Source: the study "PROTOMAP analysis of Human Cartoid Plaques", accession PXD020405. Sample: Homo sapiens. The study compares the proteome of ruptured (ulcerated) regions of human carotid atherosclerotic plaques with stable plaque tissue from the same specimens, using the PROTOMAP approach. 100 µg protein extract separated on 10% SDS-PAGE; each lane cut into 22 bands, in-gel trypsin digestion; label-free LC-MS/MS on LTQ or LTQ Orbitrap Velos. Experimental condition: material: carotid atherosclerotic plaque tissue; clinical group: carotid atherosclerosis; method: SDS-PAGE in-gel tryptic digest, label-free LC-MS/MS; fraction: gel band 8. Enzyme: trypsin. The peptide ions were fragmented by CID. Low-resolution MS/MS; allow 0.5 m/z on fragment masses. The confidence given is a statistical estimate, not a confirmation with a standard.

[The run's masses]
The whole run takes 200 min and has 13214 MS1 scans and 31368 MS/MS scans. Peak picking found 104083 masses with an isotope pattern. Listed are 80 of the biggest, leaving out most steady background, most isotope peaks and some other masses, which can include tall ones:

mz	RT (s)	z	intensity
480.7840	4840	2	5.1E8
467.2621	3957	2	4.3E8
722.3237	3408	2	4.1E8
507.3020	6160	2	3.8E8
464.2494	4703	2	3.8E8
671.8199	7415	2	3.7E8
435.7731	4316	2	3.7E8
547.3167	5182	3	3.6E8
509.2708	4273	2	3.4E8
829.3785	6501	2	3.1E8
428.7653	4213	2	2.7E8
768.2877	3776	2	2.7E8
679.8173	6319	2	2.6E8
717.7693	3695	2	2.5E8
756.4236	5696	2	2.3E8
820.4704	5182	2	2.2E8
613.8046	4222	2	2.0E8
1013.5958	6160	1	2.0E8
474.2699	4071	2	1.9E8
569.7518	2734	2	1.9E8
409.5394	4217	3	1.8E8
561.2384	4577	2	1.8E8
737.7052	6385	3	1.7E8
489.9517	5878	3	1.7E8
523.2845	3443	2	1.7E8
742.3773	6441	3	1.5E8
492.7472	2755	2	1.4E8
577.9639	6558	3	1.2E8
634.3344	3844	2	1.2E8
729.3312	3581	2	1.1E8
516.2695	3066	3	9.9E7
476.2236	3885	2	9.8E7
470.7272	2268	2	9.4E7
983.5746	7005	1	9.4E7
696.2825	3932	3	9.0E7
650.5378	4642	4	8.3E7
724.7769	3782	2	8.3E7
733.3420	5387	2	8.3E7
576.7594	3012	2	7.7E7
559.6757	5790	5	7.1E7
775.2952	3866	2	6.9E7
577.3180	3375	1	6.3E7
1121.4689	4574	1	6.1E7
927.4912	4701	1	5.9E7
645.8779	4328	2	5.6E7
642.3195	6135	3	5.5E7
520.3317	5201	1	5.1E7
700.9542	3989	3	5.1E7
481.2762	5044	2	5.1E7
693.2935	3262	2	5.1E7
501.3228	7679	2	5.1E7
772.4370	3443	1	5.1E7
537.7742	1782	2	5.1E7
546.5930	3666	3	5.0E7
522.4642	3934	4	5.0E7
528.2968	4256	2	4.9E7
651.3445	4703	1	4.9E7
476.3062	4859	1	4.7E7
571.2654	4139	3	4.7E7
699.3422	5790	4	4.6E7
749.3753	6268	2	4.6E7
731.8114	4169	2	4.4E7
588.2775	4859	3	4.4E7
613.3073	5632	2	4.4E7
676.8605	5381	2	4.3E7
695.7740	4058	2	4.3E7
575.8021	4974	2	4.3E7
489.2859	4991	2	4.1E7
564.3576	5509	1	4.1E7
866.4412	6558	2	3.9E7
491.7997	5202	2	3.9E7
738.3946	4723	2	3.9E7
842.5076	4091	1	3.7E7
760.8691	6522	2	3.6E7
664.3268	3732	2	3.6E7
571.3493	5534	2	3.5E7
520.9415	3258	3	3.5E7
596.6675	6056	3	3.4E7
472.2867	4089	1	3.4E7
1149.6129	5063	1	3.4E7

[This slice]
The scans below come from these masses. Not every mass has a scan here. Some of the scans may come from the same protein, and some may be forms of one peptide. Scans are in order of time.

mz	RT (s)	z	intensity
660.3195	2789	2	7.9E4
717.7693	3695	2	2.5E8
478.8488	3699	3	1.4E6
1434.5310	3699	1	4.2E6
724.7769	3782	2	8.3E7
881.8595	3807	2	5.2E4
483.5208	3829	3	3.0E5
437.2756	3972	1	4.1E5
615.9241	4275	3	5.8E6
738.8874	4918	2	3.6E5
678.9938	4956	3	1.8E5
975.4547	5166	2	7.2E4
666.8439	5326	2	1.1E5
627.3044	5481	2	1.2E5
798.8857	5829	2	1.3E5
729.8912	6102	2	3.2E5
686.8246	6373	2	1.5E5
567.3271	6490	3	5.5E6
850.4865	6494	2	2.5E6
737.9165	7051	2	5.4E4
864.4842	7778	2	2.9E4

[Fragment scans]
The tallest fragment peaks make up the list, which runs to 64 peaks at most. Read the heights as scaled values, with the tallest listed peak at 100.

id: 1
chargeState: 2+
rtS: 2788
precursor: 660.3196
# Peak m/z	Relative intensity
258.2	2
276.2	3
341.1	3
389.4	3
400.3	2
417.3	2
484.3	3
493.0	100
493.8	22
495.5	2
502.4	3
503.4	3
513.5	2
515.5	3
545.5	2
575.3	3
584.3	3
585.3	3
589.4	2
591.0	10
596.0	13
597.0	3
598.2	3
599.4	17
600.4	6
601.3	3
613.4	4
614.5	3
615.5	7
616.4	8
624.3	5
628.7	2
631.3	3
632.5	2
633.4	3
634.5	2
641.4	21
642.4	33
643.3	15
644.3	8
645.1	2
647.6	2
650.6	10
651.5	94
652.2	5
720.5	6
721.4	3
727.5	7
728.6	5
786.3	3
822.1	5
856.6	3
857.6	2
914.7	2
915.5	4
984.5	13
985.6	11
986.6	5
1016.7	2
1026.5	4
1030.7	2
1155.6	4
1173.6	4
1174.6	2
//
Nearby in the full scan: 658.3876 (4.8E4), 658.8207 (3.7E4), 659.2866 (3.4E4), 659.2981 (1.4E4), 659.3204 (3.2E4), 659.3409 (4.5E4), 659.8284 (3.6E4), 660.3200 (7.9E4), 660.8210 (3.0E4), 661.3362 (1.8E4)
Peak annotations: 276.2 is y2 +EK, 389.4 is y3 +L, 502.4 is y4 +L, 599.4 is y5 +P, 727.5 is y6 +K, 596.0 is y9^2 +C[Carbamidomethyl]C[Carbamidomethyl]E[Methyl], 258.2 is y2-H2O, 484.3 is y4-H2O, 575.3 is b4-H2O, 1026.5 is b8-H2O, 1155.6 is b9-H2O, 651.5 is prec-H2O^2, 600.4 is y5+i
Interpretation: EC[Carbamidomethyl]C[Carbamidomethyl]E[Methyl]KPLLEK (prob. 0.65); alternatively E[Methyl]C[Carbamidomethyl]C[Carbamidomethyl]EKPLLEK (prob. 0.20)
The peaks do not settle the modification site.
From: Albumin (ALB, P02768)

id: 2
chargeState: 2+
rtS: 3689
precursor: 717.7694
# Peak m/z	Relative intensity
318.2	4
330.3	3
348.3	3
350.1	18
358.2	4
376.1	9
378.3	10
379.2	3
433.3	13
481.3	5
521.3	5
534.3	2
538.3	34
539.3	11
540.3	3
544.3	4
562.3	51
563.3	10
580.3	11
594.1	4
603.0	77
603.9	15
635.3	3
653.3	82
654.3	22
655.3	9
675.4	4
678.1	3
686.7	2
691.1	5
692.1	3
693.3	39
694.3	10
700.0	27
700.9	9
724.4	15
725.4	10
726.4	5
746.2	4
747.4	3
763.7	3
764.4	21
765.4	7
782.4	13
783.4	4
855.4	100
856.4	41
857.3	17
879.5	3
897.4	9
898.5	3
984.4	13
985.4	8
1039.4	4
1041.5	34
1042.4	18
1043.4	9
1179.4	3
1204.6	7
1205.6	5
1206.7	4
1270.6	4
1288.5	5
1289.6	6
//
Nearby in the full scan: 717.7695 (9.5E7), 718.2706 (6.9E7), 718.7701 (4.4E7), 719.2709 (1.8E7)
Peak annotations: 378.3 is y3 +C[Carbamidomethyl]AK, 538.3 is y4 +C[Carbamidomethyl], 653.3 is y5 +D, 724.4 is y6 +A, 855.4 is y7 +M, 984.4 is y8 +E, 1041.5 is y9 +G, 1204.6 is y10 +Y, 603.0 is y10^2, 580.3 is b5, 782.4 is b7 +MA, 897.4 is b8 +D, 635.3 is y5-H2O, 376.1 is b3-H2O, 433.3 is b4-H2O, 562.3 is b5-H2O, 693.3 is b6-H2O, 764.4 is b7-H2O, 879.5 is b8-H2O, 1039.4 is b9-H2O, 1270.6 is b11-H2O, 379.2 is y3+i, 539.3 is y4+i, 563.3 is b5-H2O+i, 654.3 is y5+i, 694.3 is b6-H2O+i, 783.4 is b7+i, 856.4 is y7+i, 898.5 is b8+i, 985.4 is y8+i, 1042.4 is y9+i, 1205.6 is y10+i
Interpretation: ETYGEMADC[Carbamidomethyl]C[Carbamidomethyl]AK (prob. 0.99)
From: Albumin (ALB, P02768)

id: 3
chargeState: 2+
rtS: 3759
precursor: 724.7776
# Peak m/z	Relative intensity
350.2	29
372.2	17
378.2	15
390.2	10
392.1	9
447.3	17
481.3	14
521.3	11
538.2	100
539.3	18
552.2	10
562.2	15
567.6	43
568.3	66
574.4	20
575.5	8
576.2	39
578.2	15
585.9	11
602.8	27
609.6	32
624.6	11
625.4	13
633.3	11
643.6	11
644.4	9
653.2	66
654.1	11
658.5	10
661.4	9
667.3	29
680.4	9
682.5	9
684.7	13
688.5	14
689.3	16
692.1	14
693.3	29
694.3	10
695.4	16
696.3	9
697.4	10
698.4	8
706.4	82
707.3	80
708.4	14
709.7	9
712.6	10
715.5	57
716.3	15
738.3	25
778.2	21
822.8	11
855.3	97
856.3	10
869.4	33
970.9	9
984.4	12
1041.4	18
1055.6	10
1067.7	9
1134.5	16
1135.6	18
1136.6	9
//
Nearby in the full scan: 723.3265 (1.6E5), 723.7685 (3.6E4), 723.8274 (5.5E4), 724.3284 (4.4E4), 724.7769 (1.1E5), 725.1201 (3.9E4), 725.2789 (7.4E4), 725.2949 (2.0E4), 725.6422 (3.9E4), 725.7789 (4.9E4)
Peak annotations: none
Interpretation: unknown

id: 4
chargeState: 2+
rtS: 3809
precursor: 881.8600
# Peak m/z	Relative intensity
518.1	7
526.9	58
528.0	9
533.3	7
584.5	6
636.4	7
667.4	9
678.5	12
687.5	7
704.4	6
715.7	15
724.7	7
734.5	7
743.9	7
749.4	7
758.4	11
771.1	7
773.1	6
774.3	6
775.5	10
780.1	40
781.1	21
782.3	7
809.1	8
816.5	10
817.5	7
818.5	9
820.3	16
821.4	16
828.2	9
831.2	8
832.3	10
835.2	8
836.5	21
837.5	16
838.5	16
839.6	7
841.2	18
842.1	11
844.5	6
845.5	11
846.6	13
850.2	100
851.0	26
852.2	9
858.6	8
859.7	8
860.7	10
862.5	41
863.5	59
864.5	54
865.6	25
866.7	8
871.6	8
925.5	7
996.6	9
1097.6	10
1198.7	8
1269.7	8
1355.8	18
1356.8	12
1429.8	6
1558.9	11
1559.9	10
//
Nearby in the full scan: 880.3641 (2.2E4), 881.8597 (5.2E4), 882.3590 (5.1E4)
Peak annotations: 533.3 is y4, 925.5 is y7 +NYD, 996.6 is y8 +A, 1097.6 is y9 +T, 1198.7 is y10 +T, 1269.7 is y11 +A, 838.5 is b7, 749.4 is b6-H2O, 820.3 is b7-H2O, 839.6 is b7+i
Interpretation: M[Oxidation]WC[Carbamidomethyl]ATTANYDDDRK (prob. 0.90)
From: 72 kDa type IV collagenase (MMP2, P08253)

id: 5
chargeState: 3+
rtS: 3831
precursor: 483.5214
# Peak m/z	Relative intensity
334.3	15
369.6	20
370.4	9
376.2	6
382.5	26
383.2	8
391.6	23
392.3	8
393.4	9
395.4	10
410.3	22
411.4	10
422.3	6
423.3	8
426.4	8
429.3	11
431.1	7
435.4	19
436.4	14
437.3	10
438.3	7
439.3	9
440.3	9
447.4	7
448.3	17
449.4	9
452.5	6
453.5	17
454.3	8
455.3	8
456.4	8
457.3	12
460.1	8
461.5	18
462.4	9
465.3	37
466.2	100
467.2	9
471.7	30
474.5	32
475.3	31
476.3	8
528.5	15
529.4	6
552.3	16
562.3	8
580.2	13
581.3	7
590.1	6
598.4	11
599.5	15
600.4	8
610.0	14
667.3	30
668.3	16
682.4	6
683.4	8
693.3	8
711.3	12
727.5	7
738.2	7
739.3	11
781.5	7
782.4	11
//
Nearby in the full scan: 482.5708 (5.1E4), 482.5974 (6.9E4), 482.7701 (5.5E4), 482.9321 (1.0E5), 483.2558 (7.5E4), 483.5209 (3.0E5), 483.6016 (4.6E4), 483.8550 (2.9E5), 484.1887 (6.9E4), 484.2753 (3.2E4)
Against scan 2, the neutral mass is about 14.02 Da heavier. Shared peaks include that scan's b5 and b7. Shifted by that mass, divided by the ion's charge: scan 2's y3 to 392.3, y4 to 552.3, y5 to 667.3, y6 to 738.2, y10^2 to 610.0.
Peak annotations: 392.3 is y3 +C[Propionamide]AK, 552.3 is y4 +C[Carbamidomethyl], 667.3 is y5 +D, 738.2 is y6 +A, 369.6 is y6^2, 435.4 is y7^2 +M, 528.5 is y9^2 +GE, 610.0 is y10^2 +Y, 580.2 is b5, 711.3 is b6 +M, 782.4 is b7 +A, 376.2 is b3-H2O, 562.3 is b5-H2O, 668.3 is y5+i
Interpretation: ETYGEMADC[Carbamidomethyl]C[Propionamide]AK (prob. 0.75)
From: Albumin (ALB, P02768), if the peptide is right

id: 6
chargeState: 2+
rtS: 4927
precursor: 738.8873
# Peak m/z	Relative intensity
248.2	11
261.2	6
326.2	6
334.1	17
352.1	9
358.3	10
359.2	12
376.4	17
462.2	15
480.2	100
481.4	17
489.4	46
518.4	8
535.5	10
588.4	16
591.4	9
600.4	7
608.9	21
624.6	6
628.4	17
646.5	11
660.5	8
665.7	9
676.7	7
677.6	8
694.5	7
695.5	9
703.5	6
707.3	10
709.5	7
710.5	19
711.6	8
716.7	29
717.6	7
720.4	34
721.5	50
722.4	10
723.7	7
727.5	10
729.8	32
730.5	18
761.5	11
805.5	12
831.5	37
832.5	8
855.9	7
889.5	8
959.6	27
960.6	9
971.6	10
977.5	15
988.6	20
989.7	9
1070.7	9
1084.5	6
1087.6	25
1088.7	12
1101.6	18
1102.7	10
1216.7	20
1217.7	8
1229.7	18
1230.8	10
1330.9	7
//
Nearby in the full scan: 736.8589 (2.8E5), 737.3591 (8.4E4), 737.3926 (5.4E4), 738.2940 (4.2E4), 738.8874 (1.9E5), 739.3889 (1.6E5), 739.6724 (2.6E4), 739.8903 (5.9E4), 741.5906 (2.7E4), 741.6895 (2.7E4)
Peak annotations: 248.2 is y2 +TK, 831.5 is y7, 959.6 is y8 +Q, 480.2 is y8^2, 1087.6 is y9 +Q, 1216.7 is y10 +E, 608.9 is y10^2, 665.7 is y11^2 +L, 261.2 is b2 +FL, 518.4 is b4 +EQ, 646.5 is b5 +Q, 1229.7 is b10, 1330.9 is b11 +T, 535.5 is y9-H2O^2, 628.4 is b5-H2O, 359.2 is y3-H2O or y6^2, 729.8 is prec-H2O^2, 832.5 is y7+i, 960.6 is y8+i, 1088.7 is y9+i, 1217.7 is y10+i, 1230.8 is b10+i
Interpretation: FLEQQNQVLETK (prob. 0.99)
From: Keratin, type II cytoskeletal 73 (KRT73, Q86Y46) (or a close relative), a common contaminant

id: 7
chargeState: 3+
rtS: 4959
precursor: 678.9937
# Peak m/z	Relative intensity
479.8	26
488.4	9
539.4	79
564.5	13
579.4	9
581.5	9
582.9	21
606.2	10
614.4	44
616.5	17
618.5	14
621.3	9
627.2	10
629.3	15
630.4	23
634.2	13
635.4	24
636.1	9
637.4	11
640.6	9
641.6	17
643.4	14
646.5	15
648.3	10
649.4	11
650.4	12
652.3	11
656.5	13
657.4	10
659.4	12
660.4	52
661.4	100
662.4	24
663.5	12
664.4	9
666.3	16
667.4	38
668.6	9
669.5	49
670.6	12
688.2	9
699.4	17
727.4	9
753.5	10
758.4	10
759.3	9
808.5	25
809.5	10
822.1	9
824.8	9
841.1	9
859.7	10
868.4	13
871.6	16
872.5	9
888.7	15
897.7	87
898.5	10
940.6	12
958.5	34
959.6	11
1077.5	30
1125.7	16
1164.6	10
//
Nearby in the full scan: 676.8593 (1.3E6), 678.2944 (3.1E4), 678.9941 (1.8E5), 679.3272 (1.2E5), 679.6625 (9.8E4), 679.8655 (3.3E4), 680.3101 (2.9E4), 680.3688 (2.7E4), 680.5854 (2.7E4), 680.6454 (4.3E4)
Peak annotations: 661.4 is y5, 808.5 is y6 +F, 1077.5 is y9 +PGD, 539.4 is y9^2, 1164.6 is y10 +S, 582.9 is y10^2, 841.1 is y14^2, 897.7 is y15^2 +L, 758.4 is b6, 871.6 is b7 +I, 958.5 is b8 +S, 479.8 is b8^2, 614.4 is b11^2 +PGD, 940.6 is b8-H2O, 662.4 is y5+i, 809.5 is y6+i, 872.5 is b7+i, 959.6 is b8+i
Interpretation: IQLEHHISPGDFPDC[Propionamide]QK (prob. 0.70)
From: EH domain-containing protein 2 (EHD2, Q9NZN4), if the peptide is right

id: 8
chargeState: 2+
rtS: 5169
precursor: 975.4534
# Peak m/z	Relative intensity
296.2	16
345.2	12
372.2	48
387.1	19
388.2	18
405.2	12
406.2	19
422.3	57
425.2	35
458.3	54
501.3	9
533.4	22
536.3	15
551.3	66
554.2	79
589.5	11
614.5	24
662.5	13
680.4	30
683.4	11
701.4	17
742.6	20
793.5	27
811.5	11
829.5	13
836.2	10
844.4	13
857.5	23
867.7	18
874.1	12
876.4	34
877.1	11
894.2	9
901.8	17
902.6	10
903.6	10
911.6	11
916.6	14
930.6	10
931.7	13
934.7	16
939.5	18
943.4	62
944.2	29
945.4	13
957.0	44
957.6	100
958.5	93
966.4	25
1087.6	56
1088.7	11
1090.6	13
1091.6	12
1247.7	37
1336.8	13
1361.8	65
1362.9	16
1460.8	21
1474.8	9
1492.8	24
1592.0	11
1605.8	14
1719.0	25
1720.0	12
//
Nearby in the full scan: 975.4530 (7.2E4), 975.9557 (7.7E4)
Peak annotations: 345.2 is y3 +LGR, 458.3 is y4 +L, 614.5 is y6 +GV, 742.6 is y7 +Q, 857.5 is y8 +D, 1087.6 is y10 +N[Deamidated]D, 1247.7 is y11 +C[Carbamidomethyl], 1361.8 is y12 +N, 1460.8 is y13 +V, 876.4 is y16^2 +SGM[Oxidation], 589.5 is b6, 1336.8 is b12, 1492.8 is b14 +GV, 1605.8 is b15 +L, 1719.0 is b16 +L, 867.7 is y16-H2O^2, 1474.8 is b14-H2O, 966.4 is prec-H2O^2, 1088.7 is y10+i, 1362.9 is y12+i, 1720.0 is b16+i
Interpretation: VVSGM[Oxidation]VNC[Carbamidomethyl]N[Deamidated]DDQGVLLGR (prob. 0.95)
From: Protein-glutamine gamma-glutamyltransferase 2 (TGM2, P21980)

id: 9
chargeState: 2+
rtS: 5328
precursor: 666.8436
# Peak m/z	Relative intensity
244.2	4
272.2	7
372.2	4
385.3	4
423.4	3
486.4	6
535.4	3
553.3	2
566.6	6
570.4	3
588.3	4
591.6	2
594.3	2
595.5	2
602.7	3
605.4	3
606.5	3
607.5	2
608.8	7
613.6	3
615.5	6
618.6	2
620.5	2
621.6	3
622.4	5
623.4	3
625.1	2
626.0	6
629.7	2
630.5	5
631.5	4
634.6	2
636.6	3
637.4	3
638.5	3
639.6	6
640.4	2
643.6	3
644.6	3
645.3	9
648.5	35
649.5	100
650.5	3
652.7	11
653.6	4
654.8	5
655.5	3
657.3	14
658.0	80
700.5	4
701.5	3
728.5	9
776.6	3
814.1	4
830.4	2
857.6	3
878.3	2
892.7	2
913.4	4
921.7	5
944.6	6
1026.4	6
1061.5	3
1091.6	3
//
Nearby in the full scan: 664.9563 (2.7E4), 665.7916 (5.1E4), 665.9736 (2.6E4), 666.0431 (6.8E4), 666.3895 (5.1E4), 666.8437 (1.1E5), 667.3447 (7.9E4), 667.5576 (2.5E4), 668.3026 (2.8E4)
Peak annotations: 272.2 is y2 +PR, 385.3 is y3 +L, 486.4 is y4 +T, 615.5 is y5 +E, 728.5 is y6 +L, 857.6 is y7 +E, 944.6 is y8 +S, 1091.6 is y9 +M[Oxidation], 605.4 is b5, 1061.5 is b9, 372.2 is b3-NH3, 588.3 is b5-NH3, 700.5 is b6-H2O, 830.4 is b7-NH3, 658.0 is prec-H2O^2
Interpretation: QLM[Oxidation]SELETLPR (prob. 0.99)
From: Coiled-coil domain-containing protein 22 (CCDC22, O60826)

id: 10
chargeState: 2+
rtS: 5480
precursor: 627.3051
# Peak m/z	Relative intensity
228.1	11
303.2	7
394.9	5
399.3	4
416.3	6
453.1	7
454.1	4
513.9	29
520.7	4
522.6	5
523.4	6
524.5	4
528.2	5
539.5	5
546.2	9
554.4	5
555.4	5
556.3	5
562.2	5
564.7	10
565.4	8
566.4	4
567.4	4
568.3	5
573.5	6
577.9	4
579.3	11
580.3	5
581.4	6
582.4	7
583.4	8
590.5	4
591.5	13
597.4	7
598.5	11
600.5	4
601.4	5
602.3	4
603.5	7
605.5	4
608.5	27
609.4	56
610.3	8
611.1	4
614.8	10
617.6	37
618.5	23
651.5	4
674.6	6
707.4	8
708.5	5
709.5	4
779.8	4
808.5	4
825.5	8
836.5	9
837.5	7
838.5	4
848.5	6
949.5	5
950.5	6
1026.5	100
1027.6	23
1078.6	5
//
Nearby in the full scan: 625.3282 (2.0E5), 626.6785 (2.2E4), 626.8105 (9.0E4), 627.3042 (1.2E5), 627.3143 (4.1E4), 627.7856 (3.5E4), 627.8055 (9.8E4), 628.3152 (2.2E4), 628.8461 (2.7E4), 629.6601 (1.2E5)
Peak annotations: 303.2 is y2 +QR, 416.3 is y3 +L, 579.3 is y4 +Y, 707.4 is y5 +Q, 836.5 is y6 +E, 949.5 is y7 +L, 583.4 is y9^2 +SE, 546.2 is b5, 950.5 is b8 +QYL, 528.2 is b5-H2O, 617.6 is prec-H2O^2, 580.3 is y4+i
Interpretation: SSELEQYLQR selected as M+1 (prob. 0.85)
From: Switch-associated protein 70 (SWAP70, Q9UH65)

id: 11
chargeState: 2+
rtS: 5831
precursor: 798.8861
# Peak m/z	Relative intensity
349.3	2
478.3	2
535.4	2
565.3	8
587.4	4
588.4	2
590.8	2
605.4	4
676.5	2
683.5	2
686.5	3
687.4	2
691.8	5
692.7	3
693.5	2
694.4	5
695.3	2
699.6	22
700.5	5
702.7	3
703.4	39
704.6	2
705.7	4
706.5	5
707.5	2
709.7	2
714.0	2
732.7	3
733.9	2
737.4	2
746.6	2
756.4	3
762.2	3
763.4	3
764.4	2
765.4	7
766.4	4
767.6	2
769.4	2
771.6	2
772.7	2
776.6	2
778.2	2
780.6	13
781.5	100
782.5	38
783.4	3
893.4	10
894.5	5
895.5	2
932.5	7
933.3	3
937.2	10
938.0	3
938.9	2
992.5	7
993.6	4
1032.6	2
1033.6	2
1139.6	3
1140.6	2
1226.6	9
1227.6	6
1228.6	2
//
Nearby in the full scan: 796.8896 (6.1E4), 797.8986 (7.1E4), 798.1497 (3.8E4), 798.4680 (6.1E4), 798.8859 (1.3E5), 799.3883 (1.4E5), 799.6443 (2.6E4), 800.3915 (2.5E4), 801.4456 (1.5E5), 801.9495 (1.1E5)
Peak annotations: 478.3 is y3 +E[Methyl]C[Carbamidomethyl]R, 565.3 is y4 +S, 694.4 is y5 +E, 765.4 is y6 +A, 893.4 is y7 +Q, 992.5 is y8 +V, 1139.6 is y9 +F, 1226.6 is y10 +S, 605.4 is b6, 1032.6 is b10, 587.4 is b6-H2O, 686.5 is b7-H2O, 588.4 is b6-H2O+i, 695.3 is y5+i, 766.4 is y6+i, 894.5 is y7+i, 993.6 is y8+i, 1033.6 is b10+i, 1140.6 is y9+i, 1227.6 is y10+i
Interpretation: TLGVSFVQAESE[Methyl]C[Carbamidomethyl]R (prob. 0.30); alternatively TLGVSFVQAESEC[Carbamidomethyl]R[Methyl] (prob. 0.10)
The peaks do not settle the modification site.
From: Coiled-coil domain-containing protein 22 (CCDC22, O60826), if the peptide is right

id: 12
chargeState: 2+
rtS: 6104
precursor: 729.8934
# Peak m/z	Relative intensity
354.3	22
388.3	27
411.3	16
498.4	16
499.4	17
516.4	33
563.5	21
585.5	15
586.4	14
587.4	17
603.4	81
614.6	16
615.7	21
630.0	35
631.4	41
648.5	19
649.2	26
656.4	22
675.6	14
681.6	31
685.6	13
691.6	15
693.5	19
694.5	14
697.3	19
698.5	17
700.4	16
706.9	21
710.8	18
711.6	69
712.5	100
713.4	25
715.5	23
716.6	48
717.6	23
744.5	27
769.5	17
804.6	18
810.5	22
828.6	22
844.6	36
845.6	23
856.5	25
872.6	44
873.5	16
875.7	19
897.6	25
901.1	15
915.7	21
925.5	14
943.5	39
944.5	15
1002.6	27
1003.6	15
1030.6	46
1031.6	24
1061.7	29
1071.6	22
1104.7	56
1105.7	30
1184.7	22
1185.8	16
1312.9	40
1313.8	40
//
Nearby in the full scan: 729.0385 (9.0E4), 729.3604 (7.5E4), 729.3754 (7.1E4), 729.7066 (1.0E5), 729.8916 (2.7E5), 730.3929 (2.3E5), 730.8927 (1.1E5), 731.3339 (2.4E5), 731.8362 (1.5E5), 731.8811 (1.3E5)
Peak annotations: 388.3 is y3 +LQK, 516.4 is y4 +Q, 631.4 is y5 +S[Formyl], 744.5 is y6 +L, 872.6 is y7 +Q, 943.5 is y8 +A, 1030.6 is y9 +S, 587.4 is b6, 715.5 is b7 +Q, 828.6 is b8 +L, 1071.6 is b10 +S[Formyl]Q, 1184.7 is b11 +L, 1312.9 is b12 +Q, 411.3 is b4-H2O, 810.5 is b8-H2O, 498.4 is y4-H2O or b5-H2O, 499.4 is y4-NH3 or b5-NH3, 873.5 is y7+i, 944.5 is y8+i, 1031.6 is y9+i, 1185.8 is b11+i, 1313.8 is b12+i
Interpretation: IDSLSAQLS[Formyl]QLQK (prob. 0.75)
From: Prelamin-A/C (LMNA, P02545), if the peptide is right

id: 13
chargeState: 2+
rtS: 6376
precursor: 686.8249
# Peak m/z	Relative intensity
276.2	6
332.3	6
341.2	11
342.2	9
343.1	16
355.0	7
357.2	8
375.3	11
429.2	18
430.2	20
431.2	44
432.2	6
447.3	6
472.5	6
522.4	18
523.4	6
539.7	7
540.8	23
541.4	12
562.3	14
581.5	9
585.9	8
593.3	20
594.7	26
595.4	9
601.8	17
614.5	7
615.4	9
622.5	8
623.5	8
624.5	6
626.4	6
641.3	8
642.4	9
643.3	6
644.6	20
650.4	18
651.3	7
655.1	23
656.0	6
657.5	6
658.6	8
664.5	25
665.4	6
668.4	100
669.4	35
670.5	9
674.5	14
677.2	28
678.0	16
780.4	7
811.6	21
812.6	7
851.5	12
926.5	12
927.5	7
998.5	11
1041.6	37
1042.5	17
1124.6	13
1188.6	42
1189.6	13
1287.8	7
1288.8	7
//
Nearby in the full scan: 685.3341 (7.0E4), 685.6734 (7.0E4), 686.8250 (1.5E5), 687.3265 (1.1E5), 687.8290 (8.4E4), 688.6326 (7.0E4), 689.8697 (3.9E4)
Peak annotations: none
Interpretation: unidentified

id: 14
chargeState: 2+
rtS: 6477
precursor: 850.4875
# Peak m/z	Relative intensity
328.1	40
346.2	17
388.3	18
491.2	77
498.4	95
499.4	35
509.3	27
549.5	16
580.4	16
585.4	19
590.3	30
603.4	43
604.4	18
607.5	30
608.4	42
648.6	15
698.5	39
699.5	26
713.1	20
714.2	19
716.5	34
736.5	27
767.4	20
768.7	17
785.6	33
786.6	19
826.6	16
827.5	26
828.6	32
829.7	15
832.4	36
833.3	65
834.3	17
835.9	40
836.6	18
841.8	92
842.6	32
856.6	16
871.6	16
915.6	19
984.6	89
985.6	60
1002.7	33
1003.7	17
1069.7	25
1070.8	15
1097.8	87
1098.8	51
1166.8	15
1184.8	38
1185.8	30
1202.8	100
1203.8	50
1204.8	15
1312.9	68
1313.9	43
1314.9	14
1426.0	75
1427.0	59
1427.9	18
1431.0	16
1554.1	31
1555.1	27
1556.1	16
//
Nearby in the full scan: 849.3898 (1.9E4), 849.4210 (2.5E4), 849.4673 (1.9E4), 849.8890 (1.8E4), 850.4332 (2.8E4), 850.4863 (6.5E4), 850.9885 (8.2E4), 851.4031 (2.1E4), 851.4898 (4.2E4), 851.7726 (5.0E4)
Peak annotations: 388.3 is y3 +LQK, 603.4 is y5 +SQ, 716.5 is y6 +L, 915.6 is y8 +AQ, 1002.7 is y9 +S, 1202.8 is y11 +SL, 1431.0 is y13 +ID, 498.4 is b4, 585.4 is b5 +S, 698.5 is b6 +L, 785.6 is b7 +S, 856.6 is b8 +A, 984.6 is b9 +Q, 1097.8 is b10 +L, 1184.8 is b11 +S, 1312.9 is b12 +Q, 1426.0 is b13 +L, 1554.1 is b14 +Q, 826.6 is y7-H2O, 827.5 is y7-NH3, 1166.8 is b11-H2O, 1069.7 is a10, 549.5 is b10^2 or y10-H2O^2, 841.8 is prec-H2O^2, 499.4 is b4+i, 604.4 is y5+i, 786.6 is b7+i, 985.6 is b9+i, 1003.7 is y9+i, 1098.8 is b10+i, 1203.8 is y11+i, 1313.9 is b12+i, 1427.0 is b13+i, 1555.1 is b14+i
Interpretation: IRIDSLSAQLSQLQK (prob. 0.99)
From: Prelamin-A/C (LMNA, P02545)

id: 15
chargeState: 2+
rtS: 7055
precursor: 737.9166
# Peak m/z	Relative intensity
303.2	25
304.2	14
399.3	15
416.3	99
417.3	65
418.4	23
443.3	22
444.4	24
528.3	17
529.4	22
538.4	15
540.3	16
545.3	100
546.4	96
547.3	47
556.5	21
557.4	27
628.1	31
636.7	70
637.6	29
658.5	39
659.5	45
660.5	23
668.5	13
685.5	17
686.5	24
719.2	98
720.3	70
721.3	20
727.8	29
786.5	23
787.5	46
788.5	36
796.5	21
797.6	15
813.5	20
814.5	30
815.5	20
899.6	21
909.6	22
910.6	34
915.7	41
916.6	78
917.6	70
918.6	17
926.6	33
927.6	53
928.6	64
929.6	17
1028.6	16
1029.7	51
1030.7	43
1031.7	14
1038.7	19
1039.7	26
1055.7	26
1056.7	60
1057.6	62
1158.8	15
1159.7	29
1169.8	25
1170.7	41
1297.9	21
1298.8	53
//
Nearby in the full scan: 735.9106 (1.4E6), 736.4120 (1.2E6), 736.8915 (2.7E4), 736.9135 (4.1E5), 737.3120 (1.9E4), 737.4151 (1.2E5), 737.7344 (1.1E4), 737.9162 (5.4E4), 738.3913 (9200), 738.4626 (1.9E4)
Peak annotations: 303.2 is y2 +QR, 416.3 is y3 +I, 529.4 is y4 +L, 685.5 is y5 +R, 786.5 is y6 +T, 899.6 is y7 +L, 1028.6 is y8 +E, 444.4 is b4, 686.5 is b6 +EL, 787.5 is b7 +T, 1056.7 is b9 +RL, 1169.8 is b10 +I, 1297.9 is b11 +Q, 399.3 is y3-NH3, 556.5 is b5-NH3, 1038.7 is b9-H2O, 1039.7 is b9-NH3, 668.5 is b6-H2O or y5-NH3, 727.8 is prec-H2O^2
Interpretation: NEISELTRLIQR selected as M+3 (prob. 0.90); alternatively SLQDLQQKDIGVK selected as M+3 (prob. 0.05)
More than one peptide fits the precursor and some of the fragments.
From: Keratin, type II cytoskeletal 73 (KRT73, Q86Y46) (or a close relative), a common contaminant

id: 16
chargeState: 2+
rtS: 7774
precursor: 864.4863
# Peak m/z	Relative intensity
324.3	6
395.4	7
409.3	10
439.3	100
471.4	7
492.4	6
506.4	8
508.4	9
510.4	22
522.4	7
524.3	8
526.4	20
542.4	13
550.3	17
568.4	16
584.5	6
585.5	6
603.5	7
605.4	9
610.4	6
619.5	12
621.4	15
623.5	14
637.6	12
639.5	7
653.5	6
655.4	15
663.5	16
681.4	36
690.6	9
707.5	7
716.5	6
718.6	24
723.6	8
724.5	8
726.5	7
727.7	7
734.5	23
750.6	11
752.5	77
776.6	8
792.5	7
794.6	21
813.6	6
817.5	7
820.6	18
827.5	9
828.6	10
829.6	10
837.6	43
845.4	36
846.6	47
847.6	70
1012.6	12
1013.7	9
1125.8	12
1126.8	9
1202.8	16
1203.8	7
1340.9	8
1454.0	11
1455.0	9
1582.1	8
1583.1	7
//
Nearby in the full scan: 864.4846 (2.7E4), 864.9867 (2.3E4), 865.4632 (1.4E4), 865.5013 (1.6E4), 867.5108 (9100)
Peak annotations: none
Interpretation: unassigned

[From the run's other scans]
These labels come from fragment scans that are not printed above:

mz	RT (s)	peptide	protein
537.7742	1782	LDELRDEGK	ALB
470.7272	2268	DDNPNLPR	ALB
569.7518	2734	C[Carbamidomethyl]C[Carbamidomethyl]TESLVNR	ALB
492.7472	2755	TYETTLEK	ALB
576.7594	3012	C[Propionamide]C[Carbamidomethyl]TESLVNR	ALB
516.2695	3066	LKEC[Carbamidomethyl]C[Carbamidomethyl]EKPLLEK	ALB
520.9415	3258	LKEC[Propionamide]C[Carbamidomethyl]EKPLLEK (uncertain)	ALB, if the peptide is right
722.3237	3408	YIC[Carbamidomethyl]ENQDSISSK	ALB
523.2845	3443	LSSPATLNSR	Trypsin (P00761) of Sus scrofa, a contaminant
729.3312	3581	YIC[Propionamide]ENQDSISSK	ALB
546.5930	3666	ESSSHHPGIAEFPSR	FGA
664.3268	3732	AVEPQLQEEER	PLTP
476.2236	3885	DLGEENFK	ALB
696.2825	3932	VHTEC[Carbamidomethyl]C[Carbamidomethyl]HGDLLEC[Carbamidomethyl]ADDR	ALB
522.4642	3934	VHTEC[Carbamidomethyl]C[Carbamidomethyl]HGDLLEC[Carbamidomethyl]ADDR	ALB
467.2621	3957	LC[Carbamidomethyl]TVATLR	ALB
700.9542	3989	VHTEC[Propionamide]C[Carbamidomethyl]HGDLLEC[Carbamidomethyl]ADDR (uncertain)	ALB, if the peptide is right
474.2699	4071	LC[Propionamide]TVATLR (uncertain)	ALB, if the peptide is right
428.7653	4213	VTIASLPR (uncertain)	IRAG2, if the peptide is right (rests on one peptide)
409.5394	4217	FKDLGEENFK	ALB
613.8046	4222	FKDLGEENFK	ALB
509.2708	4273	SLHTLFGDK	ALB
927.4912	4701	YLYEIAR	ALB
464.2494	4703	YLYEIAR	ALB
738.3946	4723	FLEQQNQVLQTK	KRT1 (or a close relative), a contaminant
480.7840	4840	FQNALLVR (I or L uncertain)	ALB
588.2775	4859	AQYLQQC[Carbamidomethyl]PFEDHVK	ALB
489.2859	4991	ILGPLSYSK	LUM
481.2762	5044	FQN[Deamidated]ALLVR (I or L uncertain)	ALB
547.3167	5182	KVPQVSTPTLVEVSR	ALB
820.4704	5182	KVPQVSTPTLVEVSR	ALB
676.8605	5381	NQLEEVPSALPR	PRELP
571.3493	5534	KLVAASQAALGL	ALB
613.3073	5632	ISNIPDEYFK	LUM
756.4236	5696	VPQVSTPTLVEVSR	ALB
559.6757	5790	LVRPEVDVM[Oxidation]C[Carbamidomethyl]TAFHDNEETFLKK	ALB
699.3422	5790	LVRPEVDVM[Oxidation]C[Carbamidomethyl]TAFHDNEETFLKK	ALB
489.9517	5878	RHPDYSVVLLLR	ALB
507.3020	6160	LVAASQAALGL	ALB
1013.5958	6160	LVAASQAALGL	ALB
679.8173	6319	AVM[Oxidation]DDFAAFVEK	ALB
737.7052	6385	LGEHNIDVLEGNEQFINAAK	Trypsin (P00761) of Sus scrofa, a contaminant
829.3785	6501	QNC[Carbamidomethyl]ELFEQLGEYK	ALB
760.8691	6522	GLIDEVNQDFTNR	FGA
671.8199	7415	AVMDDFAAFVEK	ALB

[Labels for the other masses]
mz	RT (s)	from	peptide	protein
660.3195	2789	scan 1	EC[Carbamidomethyl]C[Carbamidomethyl]E[Methyl]KPLLEK (site uncertain)	ALB
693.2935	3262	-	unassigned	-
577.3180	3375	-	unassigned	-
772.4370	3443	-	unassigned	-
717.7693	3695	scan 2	ETYGEMADC[Carbamidomethyl]C[Carbamidomethyl]AK	ALB
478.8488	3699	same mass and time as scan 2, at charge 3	ETYGEMADC[Carbamidomethyl]C[Carbamidomethyl]AK	ALB
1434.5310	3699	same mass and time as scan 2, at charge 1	ETYGEMADC[Carbamidomethyl]C[Carbamidomethyl]AK	ALB
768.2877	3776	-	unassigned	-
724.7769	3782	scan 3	unassigned	-
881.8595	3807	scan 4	M[Oxidation]WC[Carbamidomethyl]ATTANYDDDRK	MMP2
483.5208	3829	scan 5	ETYGEMADC[Carbamidomethyl]C[Propionamide]AK (uncertain)	ALB, if the peptide is right
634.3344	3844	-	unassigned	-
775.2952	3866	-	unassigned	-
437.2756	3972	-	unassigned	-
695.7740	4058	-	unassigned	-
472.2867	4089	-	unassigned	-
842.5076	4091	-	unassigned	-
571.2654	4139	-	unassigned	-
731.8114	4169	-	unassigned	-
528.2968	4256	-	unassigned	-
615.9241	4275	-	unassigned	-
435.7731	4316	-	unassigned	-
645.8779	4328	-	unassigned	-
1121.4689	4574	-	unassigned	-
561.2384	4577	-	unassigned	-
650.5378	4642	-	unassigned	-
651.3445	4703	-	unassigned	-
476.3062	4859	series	likely a PEG-type polymer or detergent, in a series 44.026 Da apart in neutral mass	-
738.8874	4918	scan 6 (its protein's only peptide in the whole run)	FLEQQNQVLETK	KRT73 (or a close relative), a contaminant (rests on one peptide)
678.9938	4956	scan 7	IQLEHHISPGDFPDC[Propionamide]QK (uncertain)	EHD2, if the peptide is right
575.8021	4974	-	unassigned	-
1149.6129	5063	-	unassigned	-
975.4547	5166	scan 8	VVSGM[Oxidation]VNC[Carbamidomethyl]N[Deamidated]DDQGVLLGR	TGM2
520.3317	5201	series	likely a PEG-type polymer or detergent, in a series 44.026 Da apart in neutral mass	-
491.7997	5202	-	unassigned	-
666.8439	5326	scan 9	QLM[Oxidation]SELETLPR	CCDC22
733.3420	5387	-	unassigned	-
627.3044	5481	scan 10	SSELEQYLQR selected as M+1	SWAP70
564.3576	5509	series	likely a PEG-type polymer or detergent, in a series 44.026 Da apart in neutral mass	-
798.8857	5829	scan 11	TLGVSFVQAESE[Methyl]C[Carbamidomethyl]R (only a guess)	CCDC22, if the peptide is right
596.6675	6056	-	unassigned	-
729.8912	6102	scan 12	IDSLSAQLS[Formyl]QLQK (uncertain)	LMNA, if the peptide is right
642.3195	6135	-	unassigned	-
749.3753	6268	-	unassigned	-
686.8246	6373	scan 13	unassigned	-
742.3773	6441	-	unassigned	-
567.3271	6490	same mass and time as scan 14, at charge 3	IRIDSLSAQLSQLQK	LMNA
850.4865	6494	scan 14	IRIDSLSAQLSQLQK	LMNA
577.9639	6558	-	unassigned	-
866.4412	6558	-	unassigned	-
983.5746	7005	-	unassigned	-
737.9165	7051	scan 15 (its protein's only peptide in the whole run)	NEISELTRLIQR selected as M+3	KRT73 (or a close relative), a contaminant (rests on one peptide)
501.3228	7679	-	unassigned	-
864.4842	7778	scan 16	unassigned	-

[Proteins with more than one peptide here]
- Scans 1 and 2: 2 peptides of Albumin (ALB, P02768). These scans cover residues 106-117 and 301-310 of its 609 residues. Scan 5 may belong here too.
- Scans 6 and 15: 2 peptides of Keratin, type II cytoskeletal 73 (KRT73, Q86Y46), a common contaminant. These scans cover residues 152-163 and 348-359 of its 540 residues. Each could also come from a close relative.